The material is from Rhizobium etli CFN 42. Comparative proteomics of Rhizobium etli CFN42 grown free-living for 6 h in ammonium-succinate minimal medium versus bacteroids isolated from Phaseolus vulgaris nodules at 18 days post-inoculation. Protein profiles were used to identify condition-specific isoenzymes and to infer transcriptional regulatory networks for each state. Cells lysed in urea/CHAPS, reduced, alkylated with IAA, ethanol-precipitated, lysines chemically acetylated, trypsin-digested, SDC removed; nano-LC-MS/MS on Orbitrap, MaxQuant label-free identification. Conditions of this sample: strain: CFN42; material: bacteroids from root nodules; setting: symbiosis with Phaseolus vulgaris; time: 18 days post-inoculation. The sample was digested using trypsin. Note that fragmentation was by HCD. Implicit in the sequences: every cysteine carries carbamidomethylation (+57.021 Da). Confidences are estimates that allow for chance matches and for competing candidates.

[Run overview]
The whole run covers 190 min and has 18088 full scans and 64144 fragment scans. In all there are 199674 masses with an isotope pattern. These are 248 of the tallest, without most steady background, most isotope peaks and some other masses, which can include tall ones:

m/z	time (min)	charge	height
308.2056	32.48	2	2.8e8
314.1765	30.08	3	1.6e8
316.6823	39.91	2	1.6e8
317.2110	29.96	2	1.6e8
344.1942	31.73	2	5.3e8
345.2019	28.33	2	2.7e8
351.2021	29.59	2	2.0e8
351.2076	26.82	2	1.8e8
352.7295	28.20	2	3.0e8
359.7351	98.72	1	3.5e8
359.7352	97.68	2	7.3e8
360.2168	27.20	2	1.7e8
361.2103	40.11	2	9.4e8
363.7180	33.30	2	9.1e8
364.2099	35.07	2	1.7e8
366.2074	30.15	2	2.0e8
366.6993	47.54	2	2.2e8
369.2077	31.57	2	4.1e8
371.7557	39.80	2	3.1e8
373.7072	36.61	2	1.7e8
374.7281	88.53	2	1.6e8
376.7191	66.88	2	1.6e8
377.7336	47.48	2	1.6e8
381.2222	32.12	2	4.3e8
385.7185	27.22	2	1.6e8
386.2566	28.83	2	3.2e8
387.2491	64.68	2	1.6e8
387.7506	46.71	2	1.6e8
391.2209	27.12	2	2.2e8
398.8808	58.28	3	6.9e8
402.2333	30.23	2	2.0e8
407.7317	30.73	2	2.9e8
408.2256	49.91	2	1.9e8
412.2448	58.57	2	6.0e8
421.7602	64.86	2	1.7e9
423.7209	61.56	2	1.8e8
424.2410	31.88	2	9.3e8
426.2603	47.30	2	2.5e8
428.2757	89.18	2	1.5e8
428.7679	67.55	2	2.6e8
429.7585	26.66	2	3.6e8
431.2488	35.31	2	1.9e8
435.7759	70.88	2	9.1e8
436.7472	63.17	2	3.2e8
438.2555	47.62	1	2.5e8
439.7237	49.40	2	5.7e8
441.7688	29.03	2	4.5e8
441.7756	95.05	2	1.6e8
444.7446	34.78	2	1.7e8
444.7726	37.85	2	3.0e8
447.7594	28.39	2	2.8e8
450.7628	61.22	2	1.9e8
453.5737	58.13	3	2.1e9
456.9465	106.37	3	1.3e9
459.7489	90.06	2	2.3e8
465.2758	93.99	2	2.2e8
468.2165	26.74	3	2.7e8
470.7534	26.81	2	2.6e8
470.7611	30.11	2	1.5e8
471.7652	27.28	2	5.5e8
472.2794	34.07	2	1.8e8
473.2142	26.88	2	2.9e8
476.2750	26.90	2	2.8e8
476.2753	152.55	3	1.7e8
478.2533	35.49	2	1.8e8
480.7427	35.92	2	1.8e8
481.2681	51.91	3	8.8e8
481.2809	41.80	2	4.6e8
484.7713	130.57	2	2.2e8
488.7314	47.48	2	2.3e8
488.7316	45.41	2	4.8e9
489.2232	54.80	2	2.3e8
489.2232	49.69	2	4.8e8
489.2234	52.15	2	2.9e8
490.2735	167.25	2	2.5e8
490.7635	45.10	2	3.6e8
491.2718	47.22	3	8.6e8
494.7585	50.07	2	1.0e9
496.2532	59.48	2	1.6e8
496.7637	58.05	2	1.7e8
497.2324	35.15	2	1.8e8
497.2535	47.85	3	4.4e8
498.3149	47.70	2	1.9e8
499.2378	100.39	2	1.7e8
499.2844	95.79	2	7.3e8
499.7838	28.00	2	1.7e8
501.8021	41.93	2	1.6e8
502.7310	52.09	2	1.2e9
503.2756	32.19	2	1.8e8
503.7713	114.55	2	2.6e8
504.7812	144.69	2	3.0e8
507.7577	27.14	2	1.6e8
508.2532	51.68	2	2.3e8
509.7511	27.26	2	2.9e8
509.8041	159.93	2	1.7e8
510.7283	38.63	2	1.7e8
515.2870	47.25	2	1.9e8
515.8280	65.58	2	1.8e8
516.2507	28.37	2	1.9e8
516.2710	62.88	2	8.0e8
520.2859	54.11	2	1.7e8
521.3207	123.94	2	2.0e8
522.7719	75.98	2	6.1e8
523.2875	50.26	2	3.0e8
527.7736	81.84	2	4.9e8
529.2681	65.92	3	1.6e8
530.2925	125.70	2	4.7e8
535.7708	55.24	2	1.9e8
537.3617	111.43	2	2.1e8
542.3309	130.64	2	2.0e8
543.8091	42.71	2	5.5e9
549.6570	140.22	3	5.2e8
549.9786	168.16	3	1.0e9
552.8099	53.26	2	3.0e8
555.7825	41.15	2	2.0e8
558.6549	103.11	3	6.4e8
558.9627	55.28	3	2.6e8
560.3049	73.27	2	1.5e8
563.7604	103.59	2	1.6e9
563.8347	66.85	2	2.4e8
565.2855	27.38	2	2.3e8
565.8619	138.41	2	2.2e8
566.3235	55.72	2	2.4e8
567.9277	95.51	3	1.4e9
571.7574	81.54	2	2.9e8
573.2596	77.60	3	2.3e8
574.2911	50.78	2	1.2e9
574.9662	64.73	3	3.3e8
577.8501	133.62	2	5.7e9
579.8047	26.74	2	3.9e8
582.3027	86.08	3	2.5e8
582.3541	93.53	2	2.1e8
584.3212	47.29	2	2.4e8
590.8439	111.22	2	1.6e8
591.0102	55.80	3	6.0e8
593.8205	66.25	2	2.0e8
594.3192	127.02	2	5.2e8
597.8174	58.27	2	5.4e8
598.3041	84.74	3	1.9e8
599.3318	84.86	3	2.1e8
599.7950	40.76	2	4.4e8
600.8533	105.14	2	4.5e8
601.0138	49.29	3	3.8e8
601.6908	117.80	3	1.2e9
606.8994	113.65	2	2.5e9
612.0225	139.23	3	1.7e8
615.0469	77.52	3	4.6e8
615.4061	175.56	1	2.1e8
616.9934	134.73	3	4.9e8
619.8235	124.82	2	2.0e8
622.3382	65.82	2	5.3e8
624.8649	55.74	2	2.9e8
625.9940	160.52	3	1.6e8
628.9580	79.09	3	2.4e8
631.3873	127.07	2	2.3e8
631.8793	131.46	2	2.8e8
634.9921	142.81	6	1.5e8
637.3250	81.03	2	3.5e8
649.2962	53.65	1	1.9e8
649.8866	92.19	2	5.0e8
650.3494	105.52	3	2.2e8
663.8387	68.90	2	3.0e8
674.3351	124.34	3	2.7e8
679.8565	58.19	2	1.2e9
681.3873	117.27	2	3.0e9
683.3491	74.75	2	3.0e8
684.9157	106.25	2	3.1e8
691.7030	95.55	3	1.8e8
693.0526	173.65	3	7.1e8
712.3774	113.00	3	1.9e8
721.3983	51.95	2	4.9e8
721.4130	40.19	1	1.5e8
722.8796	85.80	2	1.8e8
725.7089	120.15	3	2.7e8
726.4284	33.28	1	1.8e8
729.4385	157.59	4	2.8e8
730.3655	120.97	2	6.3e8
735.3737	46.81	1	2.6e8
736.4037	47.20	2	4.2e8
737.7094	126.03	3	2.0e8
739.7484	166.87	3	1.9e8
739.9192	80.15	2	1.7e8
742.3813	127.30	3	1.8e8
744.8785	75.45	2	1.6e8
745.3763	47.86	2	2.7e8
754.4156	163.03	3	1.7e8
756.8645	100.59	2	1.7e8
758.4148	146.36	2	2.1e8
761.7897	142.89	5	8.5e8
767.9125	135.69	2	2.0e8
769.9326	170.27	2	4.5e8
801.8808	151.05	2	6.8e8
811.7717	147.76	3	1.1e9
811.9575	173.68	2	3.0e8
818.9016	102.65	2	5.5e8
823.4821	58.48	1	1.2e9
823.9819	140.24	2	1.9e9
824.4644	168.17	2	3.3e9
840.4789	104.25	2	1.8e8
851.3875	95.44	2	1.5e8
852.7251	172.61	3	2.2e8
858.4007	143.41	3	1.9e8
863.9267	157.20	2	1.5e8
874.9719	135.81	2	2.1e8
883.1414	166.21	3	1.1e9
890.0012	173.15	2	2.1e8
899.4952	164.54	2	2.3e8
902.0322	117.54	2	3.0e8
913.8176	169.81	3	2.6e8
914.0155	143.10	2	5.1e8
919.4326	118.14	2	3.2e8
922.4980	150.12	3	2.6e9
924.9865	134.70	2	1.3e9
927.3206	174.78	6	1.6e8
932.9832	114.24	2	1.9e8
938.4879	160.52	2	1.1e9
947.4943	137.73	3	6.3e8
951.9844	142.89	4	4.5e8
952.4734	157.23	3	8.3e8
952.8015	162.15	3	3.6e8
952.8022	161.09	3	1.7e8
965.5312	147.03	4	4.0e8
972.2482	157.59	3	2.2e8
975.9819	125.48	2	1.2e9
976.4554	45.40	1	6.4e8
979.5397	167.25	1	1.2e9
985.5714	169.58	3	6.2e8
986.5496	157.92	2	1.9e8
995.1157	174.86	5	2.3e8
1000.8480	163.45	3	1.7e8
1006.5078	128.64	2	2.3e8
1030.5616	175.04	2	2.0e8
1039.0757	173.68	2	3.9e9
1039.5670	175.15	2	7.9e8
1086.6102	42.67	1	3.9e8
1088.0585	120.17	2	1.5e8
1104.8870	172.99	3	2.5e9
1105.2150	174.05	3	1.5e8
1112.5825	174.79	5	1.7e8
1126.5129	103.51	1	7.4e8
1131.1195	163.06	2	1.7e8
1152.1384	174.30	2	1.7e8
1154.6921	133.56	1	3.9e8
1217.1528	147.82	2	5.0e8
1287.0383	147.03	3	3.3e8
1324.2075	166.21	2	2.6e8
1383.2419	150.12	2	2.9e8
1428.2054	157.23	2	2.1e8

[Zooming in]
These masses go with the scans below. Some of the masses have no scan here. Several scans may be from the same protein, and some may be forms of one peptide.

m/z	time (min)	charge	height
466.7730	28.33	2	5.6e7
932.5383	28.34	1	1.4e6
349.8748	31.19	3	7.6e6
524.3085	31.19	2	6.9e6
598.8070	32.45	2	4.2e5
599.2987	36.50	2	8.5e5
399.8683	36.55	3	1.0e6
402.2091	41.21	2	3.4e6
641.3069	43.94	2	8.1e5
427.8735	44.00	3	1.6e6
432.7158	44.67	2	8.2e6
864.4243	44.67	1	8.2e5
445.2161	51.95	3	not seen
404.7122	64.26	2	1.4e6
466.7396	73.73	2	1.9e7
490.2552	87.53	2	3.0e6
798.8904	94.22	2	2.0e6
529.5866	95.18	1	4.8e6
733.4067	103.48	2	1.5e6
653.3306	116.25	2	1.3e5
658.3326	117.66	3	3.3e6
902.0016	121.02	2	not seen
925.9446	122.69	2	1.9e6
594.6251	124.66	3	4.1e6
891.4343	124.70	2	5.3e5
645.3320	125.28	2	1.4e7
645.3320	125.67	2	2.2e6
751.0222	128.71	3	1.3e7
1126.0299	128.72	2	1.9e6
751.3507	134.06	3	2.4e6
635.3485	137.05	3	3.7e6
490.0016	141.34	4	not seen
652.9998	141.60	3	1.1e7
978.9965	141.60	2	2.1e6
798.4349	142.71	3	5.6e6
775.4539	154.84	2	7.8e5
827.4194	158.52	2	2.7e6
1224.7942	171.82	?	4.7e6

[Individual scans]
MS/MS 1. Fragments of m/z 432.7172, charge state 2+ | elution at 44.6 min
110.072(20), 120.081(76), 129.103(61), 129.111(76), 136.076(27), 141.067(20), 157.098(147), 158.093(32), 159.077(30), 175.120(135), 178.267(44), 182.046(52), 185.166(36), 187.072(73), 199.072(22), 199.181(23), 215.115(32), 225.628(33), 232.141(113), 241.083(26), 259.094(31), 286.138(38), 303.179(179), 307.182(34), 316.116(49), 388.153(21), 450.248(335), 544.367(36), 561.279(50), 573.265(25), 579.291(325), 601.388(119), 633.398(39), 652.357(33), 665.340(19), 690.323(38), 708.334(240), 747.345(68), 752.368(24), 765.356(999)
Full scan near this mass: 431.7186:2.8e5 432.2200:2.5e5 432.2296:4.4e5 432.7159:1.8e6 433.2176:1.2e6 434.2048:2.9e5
Annotated peaks: y1 +R = 175.120, y2 +G = 232.141, y3 +A = 303.179, y4 +F = 450.248, y4 2+ = 225.628, y5 +E = 579.291, y6 +E = 708.334, y7 +G = 765.356, b2 +VG = 157.098, b3 +E = 286.138, y1-NH3 = 158.093, y2-NH3 = 215.115, y5-H2O = 561.279, y7-H2O = 747.345, a2 = 129.103, internal-GE-CO = 159.077, internal-GE = 187.072, internal-EE-H2O = 241.083, internal-EE = 259.094, internal-GEE = 316.116, F immonium = 120.081
Plausible peptides:
#1 VGEEFAGR (prob. 0.99)
Source protein: Ribonuclease R (rnr, Q2K9Q0)

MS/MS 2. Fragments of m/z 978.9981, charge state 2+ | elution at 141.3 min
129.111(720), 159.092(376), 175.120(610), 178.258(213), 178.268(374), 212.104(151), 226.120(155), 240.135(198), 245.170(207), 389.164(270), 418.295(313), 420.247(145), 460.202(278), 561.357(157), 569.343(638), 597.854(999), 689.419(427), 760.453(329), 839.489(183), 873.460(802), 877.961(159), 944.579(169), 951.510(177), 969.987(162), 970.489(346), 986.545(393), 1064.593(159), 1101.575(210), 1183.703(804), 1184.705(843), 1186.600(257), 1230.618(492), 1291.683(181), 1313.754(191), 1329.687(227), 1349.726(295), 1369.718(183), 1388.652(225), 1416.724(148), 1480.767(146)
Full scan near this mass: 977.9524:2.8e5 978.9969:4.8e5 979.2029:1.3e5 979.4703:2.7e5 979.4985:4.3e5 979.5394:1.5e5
Annotated peaks: y1 +R = 175.120, y5 = 569.343, y7 +NR = 839.489, y10 2+ +IIE = 597.854, y15 2+ = 877.961, b3 +MAW = 389.164, b4 +A = 460.202, b12 = 1388.652, y8-NH3 = 951.510, y9-NH3 = 1064.593, y12-NH3 = 1349.726, y13-NH3 = 1480.767, parent-H2O 2+ = 969.987, parent-NH3 2+ = 970.489, W immonium = 159.092
Plausible peptides:
#1 MAWAMGDIIENRPPLSR (prob. 0.90)
Source protein: Probable oxidoreductase protein (RHE_CH03925, Q2K3B6)

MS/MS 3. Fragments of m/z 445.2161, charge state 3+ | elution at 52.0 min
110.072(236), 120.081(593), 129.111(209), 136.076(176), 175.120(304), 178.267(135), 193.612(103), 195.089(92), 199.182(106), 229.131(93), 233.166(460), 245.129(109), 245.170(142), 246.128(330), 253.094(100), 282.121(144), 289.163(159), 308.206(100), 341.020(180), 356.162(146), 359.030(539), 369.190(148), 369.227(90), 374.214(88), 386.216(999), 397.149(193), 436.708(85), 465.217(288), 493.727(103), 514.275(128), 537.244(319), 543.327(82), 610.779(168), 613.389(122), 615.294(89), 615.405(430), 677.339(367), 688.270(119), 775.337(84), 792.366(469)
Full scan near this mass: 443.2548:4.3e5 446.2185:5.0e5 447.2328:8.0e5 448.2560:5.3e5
Annotated peaks: y1 +R = 175.120, y3 +GG = 289.163, y4 +P = 386.216, y4 2+ = 193.612, y5 +Q = 514.275, y6 +Y = 677.339, y7 +D = 792.366, y8 2+ +H = 465.217, y9 2+ +G = 493.727, y10 2+ +S = 537.244, y11 2+ +F = 610.779, y4-NH3 = 369.190, y7-NH3 = 775.337, a2 = 233.166, internal-GH = 195.089, internal-HD = 253.094, internal-SGH = 282.121, internal-SGHD = 397.149, H immonium = 110.072, F immonium = 120.081, Y immonium = 136.076
Plausible peptides:
#1 LFSGHDYQPGGR (prob. 0.99)
Source protein: Metallo-beta-lactamase family protein (RHE_CH02621, Q2K6Z3)

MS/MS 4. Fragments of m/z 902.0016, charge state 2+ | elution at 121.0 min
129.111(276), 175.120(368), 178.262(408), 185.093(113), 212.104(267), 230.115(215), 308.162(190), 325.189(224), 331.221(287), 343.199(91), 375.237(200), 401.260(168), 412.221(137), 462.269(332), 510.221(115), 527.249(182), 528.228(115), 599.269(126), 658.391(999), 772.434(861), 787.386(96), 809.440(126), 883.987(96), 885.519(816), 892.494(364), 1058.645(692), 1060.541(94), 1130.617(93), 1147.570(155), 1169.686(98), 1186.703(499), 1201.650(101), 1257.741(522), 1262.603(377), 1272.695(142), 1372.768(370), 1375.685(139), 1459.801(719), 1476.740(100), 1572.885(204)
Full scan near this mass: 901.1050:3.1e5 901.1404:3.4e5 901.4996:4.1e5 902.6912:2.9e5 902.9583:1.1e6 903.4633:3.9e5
Annotated peaks: none
Plausible peptides: no peptide assigned

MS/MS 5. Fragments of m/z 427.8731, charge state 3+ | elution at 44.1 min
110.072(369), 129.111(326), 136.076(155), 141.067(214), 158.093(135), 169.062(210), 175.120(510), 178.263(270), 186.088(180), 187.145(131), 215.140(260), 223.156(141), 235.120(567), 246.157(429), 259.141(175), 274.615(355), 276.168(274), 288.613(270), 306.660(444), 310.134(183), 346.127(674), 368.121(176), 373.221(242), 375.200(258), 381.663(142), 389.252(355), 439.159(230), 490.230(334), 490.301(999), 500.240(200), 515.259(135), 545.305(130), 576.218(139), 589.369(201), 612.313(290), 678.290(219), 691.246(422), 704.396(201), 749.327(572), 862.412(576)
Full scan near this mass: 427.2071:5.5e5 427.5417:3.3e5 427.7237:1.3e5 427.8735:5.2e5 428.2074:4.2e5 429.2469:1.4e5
Annotated peaks: y1 +R = 175.120, y2 +A = 246.157, y3 +E = 375.200, y4 +D = 490.230, y6 +GM = 678.290, y7 +A = 749.327, y8 +I = 862.412, y9 2+ +H = 500.240, b2 +AN = 186.088, b2-NH3 = 169.062, a2 = 158.093, H immonium = 110.072
Plausible peptides:
#1 ANPHIAGMDEAR (prob. 0.99)
Source protein: Metallo-beta-lactamase family protein (RHE_CH02621, Q2K6Z3)

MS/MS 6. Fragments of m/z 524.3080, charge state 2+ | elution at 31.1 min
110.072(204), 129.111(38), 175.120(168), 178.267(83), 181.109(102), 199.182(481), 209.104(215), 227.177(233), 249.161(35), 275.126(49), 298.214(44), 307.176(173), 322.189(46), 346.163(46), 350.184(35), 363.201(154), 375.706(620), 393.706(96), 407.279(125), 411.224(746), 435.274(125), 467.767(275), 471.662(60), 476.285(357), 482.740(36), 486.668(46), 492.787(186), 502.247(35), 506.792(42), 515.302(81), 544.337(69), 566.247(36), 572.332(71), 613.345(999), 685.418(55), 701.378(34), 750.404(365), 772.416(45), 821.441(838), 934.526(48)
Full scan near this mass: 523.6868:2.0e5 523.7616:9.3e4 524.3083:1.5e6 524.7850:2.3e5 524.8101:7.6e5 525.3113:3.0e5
Annotated peaks: y1 +R = 175.120, y3 +ST = 363.201, y4 +L = 476.285, y5 +H = 613.345, y5 2+ = 307.176, y6 +H = 750.404, y6 2+ = 375.706, y7 +A = 821.441, y7 2+ = 411.224, y8 +I = 934.526, y8 2+ = 467.767, b2 +LI = 227.177, b3 +A = 298.214, b4 +H = 435.274, b5 +H = 572.332, b6 +L = 685.418, a2 = 199.182, a4 = 407.279, a5 = 544.337, parent-H2O 2+ = 515.302, internal-AH-CO = 181.109, internal-AH = 209.104, internal-HH = 275.126, internal-IAH = 322.189, internal-AHH = 346.163, H immonium = 110.072
Plausible peptides:
#1 LIAHHLSTR (prob. 0.99)
Source protein: Ribonuclease R (rnr, Q2K9Q0)

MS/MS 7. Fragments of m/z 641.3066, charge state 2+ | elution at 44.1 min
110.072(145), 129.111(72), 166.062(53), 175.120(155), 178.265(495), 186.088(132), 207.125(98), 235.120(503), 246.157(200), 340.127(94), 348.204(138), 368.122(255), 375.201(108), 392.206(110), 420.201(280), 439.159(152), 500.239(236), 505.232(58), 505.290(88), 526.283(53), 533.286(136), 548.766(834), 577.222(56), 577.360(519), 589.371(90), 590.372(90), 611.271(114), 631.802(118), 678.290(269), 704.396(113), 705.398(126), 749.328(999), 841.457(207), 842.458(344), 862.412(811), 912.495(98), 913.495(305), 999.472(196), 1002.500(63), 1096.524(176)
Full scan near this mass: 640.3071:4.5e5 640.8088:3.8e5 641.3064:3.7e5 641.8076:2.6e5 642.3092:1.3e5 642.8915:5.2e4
Same neutral mass as scan 5, at another charge and at about the same time. The peaks in common include scan 5's b2, y1, y2, y3, y6, y7, y8 and y9 2+.
Annotated peaks: y1 +R = 175.120, y2 +A = 246.157, y3 +E = 375.201, y6 +GMD = 678.290, y7 +A = 749.328, y8 +I = 862.412, y9 +H = 999.472, y9 2+ = 500.239, y10 +P = 1096.524, y10 2+ = 548.766, b2 +AN = 186.088, b4 +PH = 420.201, b5 +I = 533.286, a4 = 392.206, a5 = 505.290, internal-PH-CO = 207.125, internal-PH = 235.120, internal-PHI = 348.204, H immonium = 110.072
Plausible peptides:
#1 ANPHIAGMDEAR (prob. 0.99)
Source protein: Metallo-beta-lactamase family protein (RHE_CH02621, Q2K6Z3)

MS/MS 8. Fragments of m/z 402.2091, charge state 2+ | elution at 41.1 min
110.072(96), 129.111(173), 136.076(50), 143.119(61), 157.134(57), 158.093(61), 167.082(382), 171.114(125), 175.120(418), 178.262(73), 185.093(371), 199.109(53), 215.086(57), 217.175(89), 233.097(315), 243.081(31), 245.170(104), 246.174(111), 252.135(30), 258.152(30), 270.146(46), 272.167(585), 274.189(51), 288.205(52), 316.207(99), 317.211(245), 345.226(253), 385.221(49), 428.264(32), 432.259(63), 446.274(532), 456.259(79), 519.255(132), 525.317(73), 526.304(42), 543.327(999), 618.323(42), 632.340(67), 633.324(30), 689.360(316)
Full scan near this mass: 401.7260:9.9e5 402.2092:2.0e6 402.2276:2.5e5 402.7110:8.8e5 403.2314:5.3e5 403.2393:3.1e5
Annotated peaks: y1 +R = 175.120, y2 +V = 274.189, y3 +A = 345.226, y4 +T = 446.274, y5 +P = 543.327, y5 2+ = 272.167, y1-NH3 = 158.093, y4-H2O = 428.264, y5-H2O = 525.317, y5-NH3 = 526.304, b2-H2O = 243.081, a2 = 233.097, internal-AV-CO = 143.119, internal-AV = 171.114, internal-PT = 199.109, internal-PTA-H2O = 252.135, internal-PTA = 270.146
Plausible peptides:
#1 EMPTAVR (prob. 0.95)
Source protein: Ribonuclease R (rnr, Q2K9Q0)

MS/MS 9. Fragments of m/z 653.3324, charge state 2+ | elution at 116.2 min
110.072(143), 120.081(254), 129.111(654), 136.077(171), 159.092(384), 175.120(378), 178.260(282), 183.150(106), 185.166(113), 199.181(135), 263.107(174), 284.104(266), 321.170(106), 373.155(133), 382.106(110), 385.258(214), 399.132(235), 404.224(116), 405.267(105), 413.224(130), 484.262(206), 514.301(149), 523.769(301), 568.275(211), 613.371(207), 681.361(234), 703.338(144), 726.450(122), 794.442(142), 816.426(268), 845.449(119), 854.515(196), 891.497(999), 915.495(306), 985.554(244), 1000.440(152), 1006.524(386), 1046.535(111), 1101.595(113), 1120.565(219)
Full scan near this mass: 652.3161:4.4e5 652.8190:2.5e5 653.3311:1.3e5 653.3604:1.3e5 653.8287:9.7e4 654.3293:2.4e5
Annotated peaks: y1 +R = 175.120, y7 = 703.338, y8 +I = 816.426, y9 +V = 915.495, y11 +SV = 1101.595, b4-H2O = 373.155
Plausible peptides:
#1 GM[Oxidation]SVVIADLGGDR (prob. 0.90)
Source protein: Probable oxidoreductase protein (RHE_CH03925, Q2K3B6)

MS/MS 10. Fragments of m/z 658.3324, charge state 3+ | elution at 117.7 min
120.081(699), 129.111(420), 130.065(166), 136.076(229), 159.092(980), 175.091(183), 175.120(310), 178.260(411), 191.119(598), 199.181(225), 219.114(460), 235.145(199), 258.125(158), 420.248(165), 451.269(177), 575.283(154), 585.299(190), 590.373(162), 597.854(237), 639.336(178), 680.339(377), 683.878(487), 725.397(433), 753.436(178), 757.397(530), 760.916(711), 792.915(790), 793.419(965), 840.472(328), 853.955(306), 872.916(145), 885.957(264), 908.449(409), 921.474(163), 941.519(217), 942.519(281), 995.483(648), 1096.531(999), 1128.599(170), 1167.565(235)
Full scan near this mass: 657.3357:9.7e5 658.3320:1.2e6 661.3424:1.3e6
Against scan 2, this peptide measures about 15.99 Da heavier. Recurring here: that scan's y1 and y10 2+. Moved by the same mass, divided by the ion's charge: scan 2's y15 2+ to 885.957.
Annotated peaks: y1 +R = 175.120, y7 2+ = 420.248, y10 2+ +IIE = 597.854, y12 2+ +GD = 683.878, y13 2+ +M[Oxidation] = 757.397, y14 2+ +A = 792.915, y15 2+ +W = 885.957, y16 2+ +A = 921.474, y13-CH4SO 2+ = 725.397, y14-CH4SO 2+ = 760.916, y15-CH4SO 2+ = 853.955, a2 = 175.091, W immonium = 159.092
Plausible peptides:
#1 MAWAM[Oxidation]GDIIENRPPLSR (prob. 0.99)
Source protein: Probable oxidoreductase protein (RHE_CH03925, Q2K3B6)
Probably co-isolated: FATSDLNDLYR (2+), giving b2 = 219.114, y3 = 451.269, y5 = 680.339, y6 = 793.419, y7 = 908.449, y8 = 995.483, y9 = 1096.531, y10 = 1167.565

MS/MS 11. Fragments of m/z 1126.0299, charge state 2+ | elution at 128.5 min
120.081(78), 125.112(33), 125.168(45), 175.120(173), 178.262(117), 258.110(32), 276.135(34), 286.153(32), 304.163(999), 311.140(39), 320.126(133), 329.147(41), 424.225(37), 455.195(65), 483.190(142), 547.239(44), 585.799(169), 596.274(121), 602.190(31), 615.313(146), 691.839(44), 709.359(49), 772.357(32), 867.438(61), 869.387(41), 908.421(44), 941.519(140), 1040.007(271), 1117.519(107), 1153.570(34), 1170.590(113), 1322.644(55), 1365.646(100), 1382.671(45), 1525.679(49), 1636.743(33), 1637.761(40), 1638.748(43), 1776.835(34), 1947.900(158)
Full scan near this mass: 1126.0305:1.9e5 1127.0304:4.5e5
Annotated peaks: y1 +R = 175.120, y2 +E = 304.163, y5 +PVD = 615.313, y8 +VAR = 941.519, y10 +ND = 1170.590, y10 2+ = 585.799, y12 +PD = 1382.671, y12 2+ = 691.839, y17 2+ = 1040.007, b3 +GDF = 320.126, b4 +Y = 483.190, b5 +I = 596.274, b6 +L = 709.359, b7 +C = 869.387, b14 = 1636.743, b17 +PVD = 1947.900, y2-H2O = 286.153, y10-NH3 = 1153.570, y12-NH3 = 1365.646, y13-NH3 = 1525.679, y14-NH3 = 1638.748, b16-NH3 2+ = 908.421, a4 = 455.195, parent-NH3 2+ = 1117.519, internal-FY = 311.140, internal-NDV = 329.147, internal-FYI = 424.225, F immonium = 120.081
Plausible peptides:
#1 GDFYILCPDNDVARPVDER (prob. 0.99)
Source protein: Probable oxidoreductase protein (RHE_CH03925, Q2K3B6)

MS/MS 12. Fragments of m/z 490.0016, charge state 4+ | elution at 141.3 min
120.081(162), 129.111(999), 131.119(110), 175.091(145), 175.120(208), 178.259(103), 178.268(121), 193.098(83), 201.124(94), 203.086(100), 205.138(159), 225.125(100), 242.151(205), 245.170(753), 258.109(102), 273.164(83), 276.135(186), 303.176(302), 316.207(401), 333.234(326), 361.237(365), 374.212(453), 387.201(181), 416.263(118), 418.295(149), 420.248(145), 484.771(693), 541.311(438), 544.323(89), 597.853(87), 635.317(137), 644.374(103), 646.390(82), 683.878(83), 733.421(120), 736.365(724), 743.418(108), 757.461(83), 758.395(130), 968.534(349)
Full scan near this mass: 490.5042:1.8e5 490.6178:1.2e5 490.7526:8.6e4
Against scan 10, the neutral mass is about 16.00 Da lighter. Shared peaks include scan 10's y1, y7 2+, y10 2+ and y12 2+.
Annotated peaks: y1 +R = 175.120, y7 2+ = 420.248, y8 +E = 968.534, y8 2+ = 484.771, y9 2+ +I = 541.311, y10 2+ +I = 597.853, y12 2+ +GD = 683.878, b2 +MA = 203.086, a2 = 175.091
Plausible peptides:
#1 MAWAMGDIIENRPPLSR (prob. 0.90)
Source protein: Probable oxidoreductase protein (RHE_CH03925, Q2K3B6)

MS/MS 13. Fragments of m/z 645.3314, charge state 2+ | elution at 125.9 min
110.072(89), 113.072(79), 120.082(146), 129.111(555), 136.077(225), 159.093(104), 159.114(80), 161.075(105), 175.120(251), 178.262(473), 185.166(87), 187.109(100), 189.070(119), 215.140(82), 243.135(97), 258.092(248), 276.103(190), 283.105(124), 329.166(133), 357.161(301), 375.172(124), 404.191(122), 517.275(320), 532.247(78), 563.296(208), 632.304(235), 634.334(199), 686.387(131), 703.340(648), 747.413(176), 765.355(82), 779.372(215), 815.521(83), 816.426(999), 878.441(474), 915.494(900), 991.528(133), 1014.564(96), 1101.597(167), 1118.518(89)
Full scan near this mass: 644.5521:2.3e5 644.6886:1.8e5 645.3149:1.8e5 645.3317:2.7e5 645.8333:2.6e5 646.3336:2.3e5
Compared with scan 9, this peptide measures about 16.00 Da lighter. Shared peaks include scan 9's y1, y7, y8, y9 and y11.
Annotated peaks: y1 +R = 175.120, y4 +GGD = 404.191, y5 +L = 517.275, y6 +D = 632.304, y7 +A = 703.340, y8 +I = 816.426, y9 +V = 915.494, y10 +V = 1014.564, y11 +S = 1101.597, b2 +GM = 189.070, b3 +S = 276.103, b4 +V = 375.172, b3-H2O = 258.092, b4-H2O = 357.161, a2 = 161.075, internal-SV-CO = 159.114, internal-SV = 187.109
Plausible peptides:
#1 GMSVVIADLGGDR (prob. 0.99)
Source protein: Probable oxidoreductase protein (RHE_CH03925, Q2K3B6)

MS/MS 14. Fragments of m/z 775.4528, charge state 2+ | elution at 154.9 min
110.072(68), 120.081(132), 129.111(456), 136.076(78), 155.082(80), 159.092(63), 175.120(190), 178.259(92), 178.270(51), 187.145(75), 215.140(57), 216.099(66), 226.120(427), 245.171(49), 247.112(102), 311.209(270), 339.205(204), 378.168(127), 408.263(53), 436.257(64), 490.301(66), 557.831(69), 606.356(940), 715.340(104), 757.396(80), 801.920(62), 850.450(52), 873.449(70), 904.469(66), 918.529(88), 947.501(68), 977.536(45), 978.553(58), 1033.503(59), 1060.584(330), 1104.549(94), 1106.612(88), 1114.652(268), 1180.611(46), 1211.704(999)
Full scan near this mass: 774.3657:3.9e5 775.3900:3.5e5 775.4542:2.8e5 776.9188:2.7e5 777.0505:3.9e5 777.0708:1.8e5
Annotated peaks: y1 +R = 175.120, y4 +ITT = 490.301, y8 = 918.529, y10 +PV = 1114.652, y10 2+ = 557.831, y11 +P = 1211.704, y11 2+ = 606.356, b2 +PG = 155.082, b3 +A = 226.120, b4 +L = 339.205, b5 +P = 436.257, a4 = 311.209, a5 = 408.263, internal-IT-CO = 187.145, internal-IT = 215.140
Plausible peptides:
#1 PGALPPVTVLDITTR (prob. 0.99)
Source protein: Ribonuclease R (rnr, Q2K9Q0)

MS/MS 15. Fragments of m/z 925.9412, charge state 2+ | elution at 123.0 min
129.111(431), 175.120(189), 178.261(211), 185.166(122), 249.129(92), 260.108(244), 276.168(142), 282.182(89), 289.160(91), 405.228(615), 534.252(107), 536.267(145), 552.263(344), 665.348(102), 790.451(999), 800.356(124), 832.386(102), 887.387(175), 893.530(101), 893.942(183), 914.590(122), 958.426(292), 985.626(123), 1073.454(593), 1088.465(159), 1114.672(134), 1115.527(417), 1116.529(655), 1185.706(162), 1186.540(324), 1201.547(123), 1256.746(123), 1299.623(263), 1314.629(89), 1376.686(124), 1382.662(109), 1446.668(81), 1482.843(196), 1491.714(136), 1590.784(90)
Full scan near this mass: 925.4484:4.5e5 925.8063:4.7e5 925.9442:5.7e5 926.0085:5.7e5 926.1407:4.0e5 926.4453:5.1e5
Annotated peaks: none
Plausible peptides: no peptide assigned

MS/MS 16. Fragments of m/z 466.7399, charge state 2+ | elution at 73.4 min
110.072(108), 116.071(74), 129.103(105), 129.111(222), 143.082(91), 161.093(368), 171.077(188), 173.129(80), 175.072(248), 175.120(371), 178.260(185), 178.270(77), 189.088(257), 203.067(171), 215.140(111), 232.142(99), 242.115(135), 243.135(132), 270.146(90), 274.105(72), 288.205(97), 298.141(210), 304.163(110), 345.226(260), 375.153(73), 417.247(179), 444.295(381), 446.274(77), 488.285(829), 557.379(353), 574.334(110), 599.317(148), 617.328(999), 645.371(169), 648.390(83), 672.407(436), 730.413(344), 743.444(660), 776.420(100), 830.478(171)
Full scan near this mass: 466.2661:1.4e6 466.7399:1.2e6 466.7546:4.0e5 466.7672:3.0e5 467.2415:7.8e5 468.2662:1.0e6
Annotated peaks: y1 +R = 175.120, y2 +E = 304.163, y3 +L = 417.247, y4 +A = 488.285, y5 +E = 617.328, y6 +L = 730.413, b2 +DS = 203.067, y5-H2O = 599.317, b3-H2O = 298.141, a2 = 175.072, internal-LE-CO = 215.140, internal-LE = 243.135
Plausible peptides:
#1 DSLEALER (prob. 0.99)
Source protein: Probable oxidoreductase protein (RHE_CH03925, Q2K3B6)
Probably co-isolated: TSADLVLGR (2+), giving b2 = 189.088, y2 = 232.142, y3 = 345.226, b4 = 375.153, y4 = 444.295, y5 = 557.379, y6 = 672.407, y7 = 743.444, y8 = 830.478

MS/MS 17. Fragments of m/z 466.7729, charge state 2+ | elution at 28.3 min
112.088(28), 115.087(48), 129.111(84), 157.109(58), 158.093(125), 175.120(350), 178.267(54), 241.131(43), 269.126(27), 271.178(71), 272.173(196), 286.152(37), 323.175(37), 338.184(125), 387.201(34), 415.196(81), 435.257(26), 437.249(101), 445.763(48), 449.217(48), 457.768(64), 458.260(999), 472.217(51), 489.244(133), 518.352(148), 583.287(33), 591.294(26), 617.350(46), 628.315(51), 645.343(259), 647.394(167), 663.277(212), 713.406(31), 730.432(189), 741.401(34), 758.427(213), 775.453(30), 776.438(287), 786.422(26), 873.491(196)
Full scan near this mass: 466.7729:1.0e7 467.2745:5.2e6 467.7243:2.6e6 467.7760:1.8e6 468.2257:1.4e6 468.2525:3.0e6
Annotated peaks: y1 +R = 175.120, y2 +Y = 338.184, y3 +V = 437.249, y5 +PL = 647.394, y6 +Q[Deamidated] = 776.438, b2 +RQ[Deamidated] = 286.152, b6 = 758.427, y1-H2O = 157.109, y1-NH3 = 158.093, b2-NH3 = 269.126, b6-NH3 = 741.401, a6 = 730.432, parent-H2O 2+ = 457.768, parent-NH3 2+ = 458.260, R-NH3 immonium = 112.088
Plausible peptides:
#1 RQ[Deamidated]PLVYR (prob. 0.98)
Source protein: Ribonuclease R (rnr, Q2K9Q0)

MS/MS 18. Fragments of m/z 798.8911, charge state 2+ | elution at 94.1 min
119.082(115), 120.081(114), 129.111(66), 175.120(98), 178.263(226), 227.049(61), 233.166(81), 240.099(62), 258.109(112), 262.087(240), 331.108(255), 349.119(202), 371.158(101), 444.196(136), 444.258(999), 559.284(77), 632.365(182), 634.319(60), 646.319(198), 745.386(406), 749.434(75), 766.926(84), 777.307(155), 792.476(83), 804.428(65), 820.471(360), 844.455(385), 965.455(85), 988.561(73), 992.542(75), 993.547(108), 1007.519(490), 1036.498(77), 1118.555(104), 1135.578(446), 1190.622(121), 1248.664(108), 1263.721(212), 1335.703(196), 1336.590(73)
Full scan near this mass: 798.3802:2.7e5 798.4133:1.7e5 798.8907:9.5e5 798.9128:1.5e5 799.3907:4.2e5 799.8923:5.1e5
Annotated peaks: y1 +R = 175.120, y4 +PAT = 444.258, y5 +D = 559.284, y6 +S = 646.319, y7 +V = 745.386, y8 +V = 844.455, y9 +Y = 1007.519, y10 +Q = 1135.578, y11 +I = 1248.664, y12 +S = 1335.703, b2 +TC = 262.087, b3 +S = 349.119, y10-NH3 = 1118.555, b3-H2O = 331.108, b4-H2O = 444.196, internal-SDPA = 371.158
Plausible peptides:
#1 TCSIQYVVSDPATR (prob. 0.99)
Source protein: Metallo-beta-lactamase family protein (RHE_CH02621, Q2K6Z3)

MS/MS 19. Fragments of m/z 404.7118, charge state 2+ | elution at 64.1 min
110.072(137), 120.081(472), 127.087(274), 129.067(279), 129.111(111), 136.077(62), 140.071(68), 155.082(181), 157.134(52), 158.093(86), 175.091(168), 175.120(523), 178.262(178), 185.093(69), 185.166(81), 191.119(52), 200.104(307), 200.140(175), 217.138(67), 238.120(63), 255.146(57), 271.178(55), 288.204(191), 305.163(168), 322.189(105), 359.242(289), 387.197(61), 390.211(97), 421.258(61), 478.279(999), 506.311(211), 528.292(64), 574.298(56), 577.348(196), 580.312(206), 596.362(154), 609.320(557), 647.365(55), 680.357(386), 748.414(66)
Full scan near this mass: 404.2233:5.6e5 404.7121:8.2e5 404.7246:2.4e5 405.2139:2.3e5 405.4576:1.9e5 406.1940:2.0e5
Annotated peaks: y1 +R = 175.120, y2 +F = 322.189, y3 +V = 421.258, y4 +G = 478.279, y5 +M = 609.320, y5 2+ = 305.163, y6 +A = 680.357, b2 +GA = 129.067, b3 +A = 200.104, y1-NH3 = 158.093, F immonium = 120.081
Plausible peptides:
#1 GAAMGVFR (prob. 0.99)
Source protein: Ribonuclease R (rnr, Q2K9Q0)

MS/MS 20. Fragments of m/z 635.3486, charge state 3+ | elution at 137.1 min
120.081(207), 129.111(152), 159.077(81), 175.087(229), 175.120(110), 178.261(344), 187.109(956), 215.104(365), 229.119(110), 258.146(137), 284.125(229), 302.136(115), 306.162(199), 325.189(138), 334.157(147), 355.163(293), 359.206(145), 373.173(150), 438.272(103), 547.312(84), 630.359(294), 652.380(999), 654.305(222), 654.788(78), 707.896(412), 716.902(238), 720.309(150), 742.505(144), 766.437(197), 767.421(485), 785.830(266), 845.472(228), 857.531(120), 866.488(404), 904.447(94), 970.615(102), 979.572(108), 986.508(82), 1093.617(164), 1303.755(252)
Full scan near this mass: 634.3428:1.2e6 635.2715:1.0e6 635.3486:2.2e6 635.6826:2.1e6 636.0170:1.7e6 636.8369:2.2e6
Annotated peaks: y1 +R = 175.120, y3 +PS = 359.206, y6 +GTL = 630.359, y7 +H = 767.421, y8 +V = 866.488, y9 +I = 979.572, y10 +N = 1093.617, y10 2+ = 547.312, y12 +PL = 1303.755, y12 2+ = 652.380, y13 2+ +E = 716.902, y14 2+ +V = 766.437, y16 2+ +SA = 845.472, b2 +DV = 215.104, b3 +S = 302.136, b4 +A = 373.173, y13-H2O 2+ = 707.896, b3-H2O = 284.125, b4-H2O = 355.163, a2 = 187.109, internal-SA = 159.077, internal-VE = 229.119, internal-VSA = 258.146, internal-PLN = 325.189, internal-PLNI = 438.272
Plausible peptides:
#1 DVSAVEPLNIVHGTLPSR (prob. 0.99)
Source protein: Ribonuclease R (rnr, Q2K9Q0)

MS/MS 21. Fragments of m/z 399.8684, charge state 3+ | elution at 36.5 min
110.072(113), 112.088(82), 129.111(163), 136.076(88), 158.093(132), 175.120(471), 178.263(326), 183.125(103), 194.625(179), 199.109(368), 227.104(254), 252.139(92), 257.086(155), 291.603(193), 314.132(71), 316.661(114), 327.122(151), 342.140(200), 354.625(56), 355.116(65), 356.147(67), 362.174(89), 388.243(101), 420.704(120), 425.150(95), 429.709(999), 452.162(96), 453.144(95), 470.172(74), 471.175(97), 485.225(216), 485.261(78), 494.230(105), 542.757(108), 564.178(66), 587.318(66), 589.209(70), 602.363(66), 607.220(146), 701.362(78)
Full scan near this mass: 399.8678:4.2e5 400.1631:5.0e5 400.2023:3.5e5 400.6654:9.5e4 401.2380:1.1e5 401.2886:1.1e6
Annotated peaks: y1 +R = 175.120, y3 +GR = 388.243, y3 2+ = 194.625, y4 2+ +N[Deamidated] = 252.139, y5 2+ +E = 316.661, y7 2+ +PE = 429.709, y8 2+ +E = 494.230, y9 2+ +P = 542.757, y9 3+ = 362.174, y1-NH3 = 158.093, y4-H2O = 485.261, y7-H2O 2+ = 420.704, y8-H2O 2+ = 485.225, internal-PE-CO = 199.109, internal-PE = 227.104, internal-EPE = 356.147, internal-PEEN[Deamidated] = 471.175, R-NH3 immonium = 112.088
Plausible peptides:
#1 LPEPEEN[Deamidated]GRR (prob. 0.99)
Source protein: Metallo-beta-lactamase family protein (RHE_CH02621, Q2K6Z3)

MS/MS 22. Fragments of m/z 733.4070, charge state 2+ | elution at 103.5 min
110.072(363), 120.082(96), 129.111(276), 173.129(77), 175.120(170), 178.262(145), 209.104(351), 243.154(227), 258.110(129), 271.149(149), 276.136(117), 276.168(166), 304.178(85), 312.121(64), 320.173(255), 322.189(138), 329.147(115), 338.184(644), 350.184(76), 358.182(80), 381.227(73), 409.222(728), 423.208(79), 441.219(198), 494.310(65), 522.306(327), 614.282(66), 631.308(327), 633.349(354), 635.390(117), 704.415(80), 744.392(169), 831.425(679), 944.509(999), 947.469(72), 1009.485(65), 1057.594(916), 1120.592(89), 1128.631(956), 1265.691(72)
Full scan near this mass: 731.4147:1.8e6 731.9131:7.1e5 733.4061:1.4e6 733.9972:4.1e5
Annotated peaks: y1 +R = 175.120, y2 +T = 276.168, y5 +PEE = 631.308, y6 +L = 744.392, y7 +S = 831.425, y8 +L = 944.509, y9 +I = 1057.594, y10 +A = 1128.631, y11 +H = 1265.691, y11 2+ = 633.349, b3 +SIH = 338.184, b4 +A = 409.222, b5 +I = 522.306, b6 +L = 635.390, y5-NH3 = 614.282, b3-H2O = 320.173, b7-H2O = 704.415, a2 = 173.129, a4 = 381.227, a5 = 494.310, internal-HA = 209.104, internal-IHA = 322.189, H immonium = 110.072
Plausible peptides:
#1 SIHAILSLPEETR (prob. 0.99)
Source protein: Metallo-beta-lactamase family protein (RHE_CH02621, Q2K6Z3)

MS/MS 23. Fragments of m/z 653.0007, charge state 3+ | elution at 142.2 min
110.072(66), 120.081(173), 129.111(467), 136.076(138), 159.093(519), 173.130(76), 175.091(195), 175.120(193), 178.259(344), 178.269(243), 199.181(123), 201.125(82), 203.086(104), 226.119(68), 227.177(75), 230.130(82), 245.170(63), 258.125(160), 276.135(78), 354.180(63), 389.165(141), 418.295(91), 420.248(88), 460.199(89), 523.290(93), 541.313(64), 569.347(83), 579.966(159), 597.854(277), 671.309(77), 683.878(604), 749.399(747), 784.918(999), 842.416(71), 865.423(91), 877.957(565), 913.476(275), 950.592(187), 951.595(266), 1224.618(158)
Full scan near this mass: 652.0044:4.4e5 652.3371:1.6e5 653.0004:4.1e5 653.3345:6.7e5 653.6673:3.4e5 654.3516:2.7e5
The same neutral mass as scan 2, at another charge. Recurring here: scan 2's b3, b4, y1, y5, y10 2+ and y15 2+.
Annotated peaks: y1 +R = 175.120, y5 = 569.347, y7 2+ +NR = 420.248, y9 2+ +IE = 541.313, y10 2+ +I = 597.854, y12 2+ +GD = 683.878, y13 2+ +M = 749.399, y14 2+ +A = 784.918, y15 2+ +W = 877.957, y16 2+ +A = 913.476, b2 +MA = 203.086, b3 +W = 389.165, b4 +A = 460.199, a2 = 175.091, internal-LS-CO = 173.130, internal-II-CO = 199.181, internal-LS = 201.125, internal-II = 227.177, internal-AW-CO = 230.130, internal-AW = 258.125, W immonium = 159.093
Plausible peptides:
#1 MAWAMGDIIENRPPLSR (prob. 0.99)
Source protein: Probable oxidoreductase protein (RHE_CH03925, Q2K3B6)

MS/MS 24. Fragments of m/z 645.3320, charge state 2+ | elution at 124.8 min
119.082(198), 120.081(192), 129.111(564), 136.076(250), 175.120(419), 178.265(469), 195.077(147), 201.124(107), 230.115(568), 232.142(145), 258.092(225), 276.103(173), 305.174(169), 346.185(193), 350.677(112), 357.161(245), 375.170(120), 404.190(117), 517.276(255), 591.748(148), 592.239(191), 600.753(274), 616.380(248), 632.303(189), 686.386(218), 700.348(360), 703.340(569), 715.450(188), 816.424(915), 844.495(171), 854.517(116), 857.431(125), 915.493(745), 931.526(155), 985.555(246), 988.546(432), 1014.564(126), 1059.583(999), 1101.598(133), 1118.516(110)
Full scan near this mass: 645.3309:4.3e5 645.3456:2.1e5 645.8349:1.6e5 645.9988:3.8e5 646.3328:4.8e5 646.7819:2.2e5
Same precursor as scan 13. Shared peaks include scan 13's y4, y5, y6, y7, y8, y9, y10 and y11.
Annotated peaks: y1 +R = 175.120, y4 +GGD = 404.190, y5 +L = 517.276, y6 +D = 632.303, y7 +A = 703.340, y8 +I = 816.424, y9 +V = 915.493, y10 +V = 1014.564, y11 +S = 1101.598, b3 +GMS = 276.103, b4 +V = 375.170, b3-H2O = 258.092, b4-H2O = 357.161
Plausible peptides:
#1 GMSVVIADLGGDR (prob. 0.99)
Source protein: Probable oxidoreductase protein (RHE_CH03925, Q2K3B6)

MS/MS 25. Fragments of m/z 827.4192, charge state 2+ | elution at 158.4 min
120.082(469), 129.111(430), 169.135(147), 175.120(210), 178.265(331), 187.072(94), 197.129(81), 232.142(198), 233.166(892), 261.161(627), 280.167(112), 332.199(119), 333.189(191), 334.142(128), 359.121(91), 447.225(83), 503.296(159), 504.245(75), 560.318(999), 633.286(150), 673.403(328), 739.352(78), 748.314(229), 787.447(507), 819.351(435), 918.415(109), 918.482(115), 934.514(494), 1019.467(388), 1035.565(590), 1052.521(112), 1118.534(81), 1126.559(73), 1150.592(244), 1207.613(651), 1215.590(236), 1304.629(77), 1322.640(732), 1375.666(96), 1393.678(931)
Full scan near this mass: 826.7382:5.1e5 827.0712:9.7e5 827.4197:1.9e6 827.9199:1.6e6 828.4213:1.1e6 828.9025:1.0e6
Annotated peaks: y1 +R = 175.120, y2 +G = 232.142, y3 +T = 333.189, y5 +GL = 503.296, y6 +G = 560.318, y7 +I = 673.403, y8 +N = 787.447, y9 +F = 934.514, y10 +T = 1035.565, y11 +D = 1150.592, y12 +G = 1207.613, y13 +D = 1322.640, y14 +A = 1393.678, b2 +LF = 261.161, b3 +A = 332.199, b4 +D = 447.225, b5 +G = 504.245, y14-H2O = 1375.666, b13-NH3 = 1304.629, a2 = 233.166, internal-AD = 187.072, internal-FAD = 334.142, internal-ADGD = 359.121, F immonium = 120.082
Plausible peptides:
#1 LFADGDTFNIGGLTGR (prob. 0.99)
Source protein: Metallo-beta-lactamase family protein (RHE_CH02621, Q2K6Z3)

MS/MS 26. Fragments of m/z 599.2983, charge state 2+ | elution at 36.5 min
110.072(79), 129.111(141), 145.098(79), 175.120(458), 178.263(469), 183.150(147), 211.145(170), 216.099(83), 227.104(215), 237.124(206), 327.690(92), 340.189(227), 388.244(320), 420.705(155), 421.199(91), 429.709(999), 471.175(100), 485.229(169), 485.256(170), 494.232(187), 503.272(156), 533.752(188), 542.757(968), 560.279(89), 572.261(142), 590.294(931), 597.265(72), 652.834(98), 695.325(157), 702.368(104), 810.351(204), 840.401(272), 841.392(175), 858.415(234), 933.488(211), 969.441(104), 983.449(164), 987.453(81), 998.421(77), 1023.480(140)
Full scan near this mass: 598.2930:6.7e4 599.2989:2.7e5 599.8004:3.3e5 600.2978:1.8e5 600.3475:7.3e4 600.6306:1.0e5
Same neutral mass as scan 21, at another charge and at about the same time. The peaks in common include scan 21's y1, y3, y7 2+, y8 2+ and y9 2+.
Annotated peaks: y1 +R = 175.120, y3 +GR = 388.244, y4 +N[Deamidated] = 503.272, y7 +PEE = 858.415, y7 2+ = 429.709, y8 +E = 987.453, y8 2+ = 494.232, y9 2+ +P = 542.757, b2 +LP = 211.145, b3 +E = 340.189, b6 +PEE = 695.325, b7 +N[Deamidated] = 810.351, b9 +GR = 1023.480, y7-H2O = 840.401, y7-NH3 = 841.392, y7-H2O 2+ = 420.705, y7-NH3 2+ = 421.199, y8-H2O = 969.441, y8-H2O 2+ = 485.229, y9-H2O 2+ = 533.752, a2 = 183.150, parent-H2O 2+ = 590.294, internal-PE = 227.104, internal-PEEN[Deamidated] = 471.175
Plausible peptides:
#1 LPEPEEN[Deamidated]GRR (prob. 0.98)
Source protein: Metallo-beta-lactamase family protein (RHE_CH02621, Q2K6Z3)

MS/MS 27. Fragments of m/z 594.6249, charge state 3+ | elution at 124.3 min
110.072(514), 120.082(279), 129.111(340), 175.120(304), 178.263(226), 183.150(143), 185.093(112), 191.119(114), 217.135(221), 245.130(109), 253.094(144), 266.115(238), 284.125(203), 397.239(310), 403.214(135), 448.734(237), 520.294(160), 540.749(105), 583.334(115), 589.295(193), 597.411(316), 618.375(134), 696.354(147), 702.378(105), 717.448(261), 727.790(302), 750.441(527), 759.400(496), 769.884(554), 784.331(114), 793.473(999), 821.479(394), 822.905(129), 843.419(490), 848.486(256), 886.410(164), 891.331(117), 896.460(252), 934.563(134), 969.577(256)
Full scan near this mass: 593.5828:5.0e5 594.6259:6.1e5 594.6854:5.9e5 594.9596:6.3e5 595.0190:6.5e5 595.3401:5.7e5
Annotated peaks: y1 +R = 175.120, y3 +PM = 403.214, y4 +W = 589.295, y5 +L = 702.378, y6 +G = 759.400, y7 +H = 896.460, y7 2+ = 448.734, y14 2+ = 822.905, b2 +HD = 253.094, b8 = 886.410, b10 2+ +HG = 540.749, H immonium = 110.072, F immonium = 120.082
Plausible peptides:
#1 HDATNFSLHGLWPMR (prob. 0.99)
Source protein: Probable enterobacter ribonuclease protein (RHE_CH02874, Q2K694)

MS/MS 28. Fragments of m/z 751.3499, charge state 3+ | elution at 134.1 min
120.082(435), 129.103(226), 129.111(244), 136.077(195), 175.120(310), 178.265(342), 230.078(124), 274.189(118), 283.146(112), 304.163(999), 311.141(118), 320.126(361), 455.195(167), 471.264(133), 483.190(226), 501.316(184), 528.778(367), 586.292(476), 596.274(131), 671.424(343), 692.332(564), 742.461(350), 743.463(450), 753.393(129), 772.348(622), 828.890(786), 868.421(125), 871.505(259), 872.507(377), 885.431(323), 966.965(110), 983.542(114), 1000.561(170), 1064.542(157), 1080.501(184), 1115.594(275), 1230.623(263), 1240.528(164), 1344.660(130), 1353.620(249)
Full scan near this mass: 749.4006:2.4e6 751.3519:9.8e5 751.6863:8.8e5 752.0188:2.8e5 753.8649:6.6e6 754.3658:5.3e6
Compared with scan 11, the neutral mass is about 0.98 Da heavier. Shared peaks include scan 11's b3, b4, b5, y1 and y2. Shifted by that mass, divided by the ion's charge: that scan's y10 2+ to 586.292, y12 2+ to 692.332.
Annotated peaks: y1 +R = 175.120, y2 +E = 304.163, y8 2+ = 471.264, y9 2+ +D = 528.778, y10 2+ +N[Deamidated] = 586.292, y12 2+ +PD = 692.332, y13 2+ +C = 772.348, y14 2+ +L = 828.890, y15 2+ +I = 885.431, y16 2+ +Y = 966.965, b3 +GDF = 320.126, b4 +Y = 483.190, b5 +I = 596.274, a4 = 455.195, internal-FY-CO = 283.146, internal-FY = 311.141, F immonium = 120.082, Y immonium = 136.077
Plausible peptides:
#1 GDFYILCPDN[Deamidated]DVARPVDER (prob. 0.99)
Source protein: Probable oxidoreductase protein (RHE_CH03925, Q2K3B6)

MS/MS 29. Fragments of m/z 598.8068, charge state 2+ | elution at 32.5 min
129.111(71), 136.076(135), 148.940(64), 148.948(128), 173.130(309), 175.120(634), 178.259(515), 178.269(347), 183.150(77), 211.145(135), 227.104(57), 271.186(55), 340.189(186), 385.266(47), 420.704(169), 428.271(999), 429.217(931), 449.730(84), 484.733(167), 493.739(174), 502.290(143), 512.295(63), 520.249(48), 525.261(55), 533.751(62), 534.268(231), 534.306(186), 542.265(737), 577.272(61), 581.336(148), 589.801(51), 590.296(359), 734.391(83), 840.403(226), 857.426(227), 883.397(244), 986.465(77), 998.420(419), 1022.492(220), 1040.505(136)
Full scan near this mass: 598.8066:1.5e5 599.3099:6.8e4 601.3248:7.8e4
Relative to scan 26, the neutral mass is about 0.98 Da lighter. Recurring here: scan 26's b2, b3 and y1. Shifted by that mass, divided by the ion's charge: that scan's b9 to 1022.492, y4 to 502.290, y7 to 857.426, y7 2+ to 429.217, y8 to 986.465.
Annotated peaks: y1 +R = 175.120, y4 +NGR = 502.290, y7 +PEE = 857.426, y7 2+ = 429.217, y8 +E = 986.465, y8 2+ = 493.739, y9 2+ +P = 542.265, b2 +LP = 211.145, b3 +E = 340.189, b9 = 1022.492, y7-NH3 = 840.403, y7-NH3 2+ = 420.704, y8-H2O 2+ = 484.733, y9-NH3 2+ = 533.751, a2 = 183.150, parent-H2O 2+ = 589.801, parent-NH3 2+ = 590.296, internal-PE = 227.104
Plausible peptides:
#1 LPEPEENGRR (prob. 0.80)
Source protein: Metallo-beta-lactamase family protein (RHE_CH02621, Q2K6Z3), if the peptide is right

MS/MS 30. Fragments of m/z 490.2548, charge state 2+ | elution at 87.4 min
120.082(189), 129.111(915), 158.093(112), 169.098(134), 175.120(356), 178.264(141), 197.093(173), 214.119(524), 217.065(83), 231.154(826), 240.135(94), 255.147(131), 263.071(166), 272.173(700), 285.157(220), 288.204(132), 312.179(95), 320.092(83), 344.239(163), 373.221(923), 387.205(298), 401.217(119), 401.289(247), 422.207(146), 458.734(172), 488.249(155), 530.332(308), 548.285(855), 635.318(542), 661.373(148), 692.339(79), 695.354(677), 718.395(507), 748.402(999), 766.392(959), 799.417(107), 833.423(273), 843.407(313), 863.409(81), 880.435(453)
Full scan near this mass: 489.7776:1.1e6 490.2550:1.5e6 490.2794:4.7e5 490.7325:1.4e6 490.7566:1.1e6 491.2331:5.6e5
Annotated peaks: y1 +R = 175.120, y2 +P = 272.173, y3 +E = 401.217, y4 +F = 548.285, y5 +F = 695.354, y6 +A = 766.392, y7 +N = 880.435, b2 +VN = 214.119, b3 +A = 285.157, y1-NH3 = 158.093, y2-NH3 = 255.147, y7-NH3 = 863.409, b2-NH3 = 197.093, F immonium = 120.082
Plausible peptides:
#1 VNAFFEPR (prob. 0.99)
Source protein: Metallo-beta-lactamase family protein (RHE_CH02621, Q2K6Z3)
Probably co-isolated: M[Oxidation]DGMELLR (2+), giving b2 = 263.071, y2 = 288.204, b3 = 320.092, y3 = 401.289, y4 = 530.332, y5 = 661.373, y6 = 718.395, y7 = 833.423

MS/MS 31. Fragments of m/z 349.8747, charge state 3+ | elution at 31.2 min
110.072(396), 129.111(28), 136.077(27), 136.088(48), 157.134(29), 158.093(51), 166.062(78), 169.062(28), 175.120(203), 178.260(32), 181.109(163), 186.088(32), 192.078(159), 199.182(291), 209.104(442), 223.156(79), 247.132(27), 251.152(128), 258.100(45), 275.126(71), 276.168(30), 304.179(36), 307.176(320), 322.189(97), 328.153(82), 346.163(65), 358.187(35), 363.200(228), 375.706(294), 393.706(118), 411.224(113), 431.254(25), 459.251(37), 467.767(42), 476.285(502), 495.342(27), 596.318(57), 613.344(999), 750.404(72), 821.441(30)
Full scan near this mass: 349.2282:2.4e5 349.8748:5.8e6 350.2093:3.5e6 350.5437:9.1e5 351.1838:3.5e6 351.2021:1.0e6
Same neutral mass as scan 6, in a different charge state and at about the same time. Recurring here: scan 6's y4, y5, y5 2+, y6, y6 2+, y7, y7 2+ and y8 2+.
Annotated peaks: y1 +R = 175.120, y2 +T = 276.168, y3 +S = 363.200, y4 +L = 476.285, y5 +H = 613.344, y5 2+ = 307.176, y6 +H = 750.404, y6 2+ = 375.706, y7 +A = 821.441, y7 2+ = 411.224, y8 2+ +I = 467.767, y1-NH3 = 158.093, y5-NH3 = 596.318, a2 = 199.182, internal-AH-CO = 181.109, internal-AH = 209.104, internal-HL-CO = 223.156, internal-HH-CO = 247.132, internal-HL = 251.152, internal-HH = 275.126, internal-IAH = 322.189, internal-AHH = 346.163, internal-IAHH = 459.251, H immonium = 110.072
Plausible peptides:
#1 LIAHHLSTR (prob. 0.99)
Source protein: Ribonuclease R (rnr, Q2K9Q0)

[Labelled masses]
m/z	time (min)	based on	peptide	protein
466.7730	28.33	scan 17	RQ[Deamidated]PLVYR	rnr
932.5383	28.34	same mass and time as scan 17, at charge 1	RQ[Deamidated]PLVYR	rnr
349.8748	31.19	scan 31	LIAHHLSTR	rnr
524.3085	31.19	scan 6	LIAHHLSTR	rnr
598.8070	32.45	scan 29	LPEPEENGRR (uncertain)	Metallo-beta-lactamase family protein (Q2K6Z3), if the peptide is right
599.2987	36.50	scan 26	LPEPEEN[Deamidated]GRR	Metallo-beta-lactamase family protein (Q2K6Z3)
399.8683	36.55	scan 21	LPEPEEN[Deamidated]GRR	Metallo-beta-lactamase family protein (Q2K6Z3)
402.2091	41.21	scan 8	EMPTAVR	rnr
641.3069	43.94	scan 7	ANPHIAGMDEAR	Metallo-beta-lactamase family protein (Q2K6Z3)
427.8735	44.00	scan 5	ANPHIAGMDEAR	Metallo-beta-lactamase family protein (Q2K6Z3)
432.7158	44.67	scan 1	VGEEFAGR	rnr
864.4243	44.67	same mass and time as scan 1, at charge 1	VGEEFAGR	rnr
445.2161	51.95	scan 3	LFSGHDYQPGGR	Metallo-beta-lactamase family protein (Q2K6Z3)
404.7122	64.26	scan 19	GAAMGVFR	rnr
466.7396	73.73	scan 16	DSLEALER	Probable oxidoreductase protein (Q2K3B6)
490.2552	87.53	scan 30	VNAFFEPR	Metallo-beta-lactamase family protein (Q2K6Z3)
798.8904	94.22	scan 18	TCSIQYVVSDPATR	Metallo-beta-lactamase family protein (Q2K6Z3)
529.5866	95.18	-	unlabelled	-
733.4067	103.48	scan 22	SIHAILSLPEETR	Metallo-beta-lactamase family protein (Q2K6Z3)
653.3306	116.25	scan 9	GM[Oxidation]SVVIADLGGDR	Probable oxidoreductase protein (Q2K3B6)
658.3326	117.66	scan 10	MAWAM[Oxidation]GDIIENRPPLSR	Probable oxidoreductase protein (Q2K3B6)
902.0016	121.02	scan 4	unlabelled	-
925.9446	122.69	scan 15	unlabelled	-
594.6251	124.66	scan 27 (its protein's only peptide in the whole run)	HDATNFSLHGLWPMR	Probable enterobacter ribonuclease protein (Q2K694) (rests on one peptide)
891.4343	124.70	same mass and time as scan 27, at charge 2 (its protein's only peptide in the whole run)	HDATNFSLHGLWPMR	Probable enterobacter ribonuclease protein (Q2K694) (rests on one peptide)
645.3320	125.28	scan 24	GMSVVIADLGGDR	Probable oxidoreductase protein (Q2K3B6)
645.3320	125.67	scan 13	GMSVVIADLGGDR	Probable oxidoreductase protein (Q2K3B6)
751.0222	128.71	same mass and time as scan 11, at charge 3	GDFYILCPDNDVARPVDER	Probable oxidoreductase protein (Q2K3B6)
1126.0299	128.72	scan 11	GDFYILCPDNDVARPVDER	Probable oxidoreductase protein (Q2K3B6)
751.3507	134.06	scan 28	GDFYILCPDN[Deamidated]DVARPVDER	Probable oxidoreductase protein (Q2K3B6)
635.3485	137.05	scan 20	DVSAVEPLNIVHGTLPSR	rnr
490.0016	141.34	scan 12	MAWAMGDIIENRPPLSR	Probable oxidoreductase protein (Q2K3B6)
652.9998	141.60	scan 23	MAWAMGDIIENRPPLSR	Probable oxidoreductase protein (Q2K3B6)
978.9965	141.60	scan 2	MAWAMGDIIENRPPLSR	Probable oxidoreductase protein (Q2K3B6)
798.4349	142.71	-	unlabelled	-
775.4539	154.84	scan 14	PGALPPVTVLDITTR	rnr
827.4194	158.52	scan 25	LFADGDTFNIGGLTGR	Metallo-beta-lactamase family protein (Q2K6Z3)
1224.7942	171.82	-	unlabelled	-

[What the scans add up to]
- Scans 1, 6, 8, 14, 17, 19, 20 and 31: 7 peptides of Ribonuclease R (rnr, Q2K9Q0). These scans cover residues 25-42, 98-112, 187-194, 513-519, 661-677 and 757-763 of its 789 residues.
- Scans 2, 9, 10, 11, 12, 13, 16, 23, 24 and 28: 4 peptides of Probable oxidoreductase protein (RHE_CH03925, Q2K3B6). These scans cover residues 42-54, 82-89, 238-256 and 258-274 of its 290 residues.
- Scans 3, 5, 7, 18, 21, 22, 25, 26 and 30: 7 peptides of Metallo-beta-lactamase family protein (RHE_CH02621, Q2K6Z3). These scans cover residues 147-168, 264-279, 328-352, 366-377 and 408-417 of its 426 residues. Scan 29 may belong here too.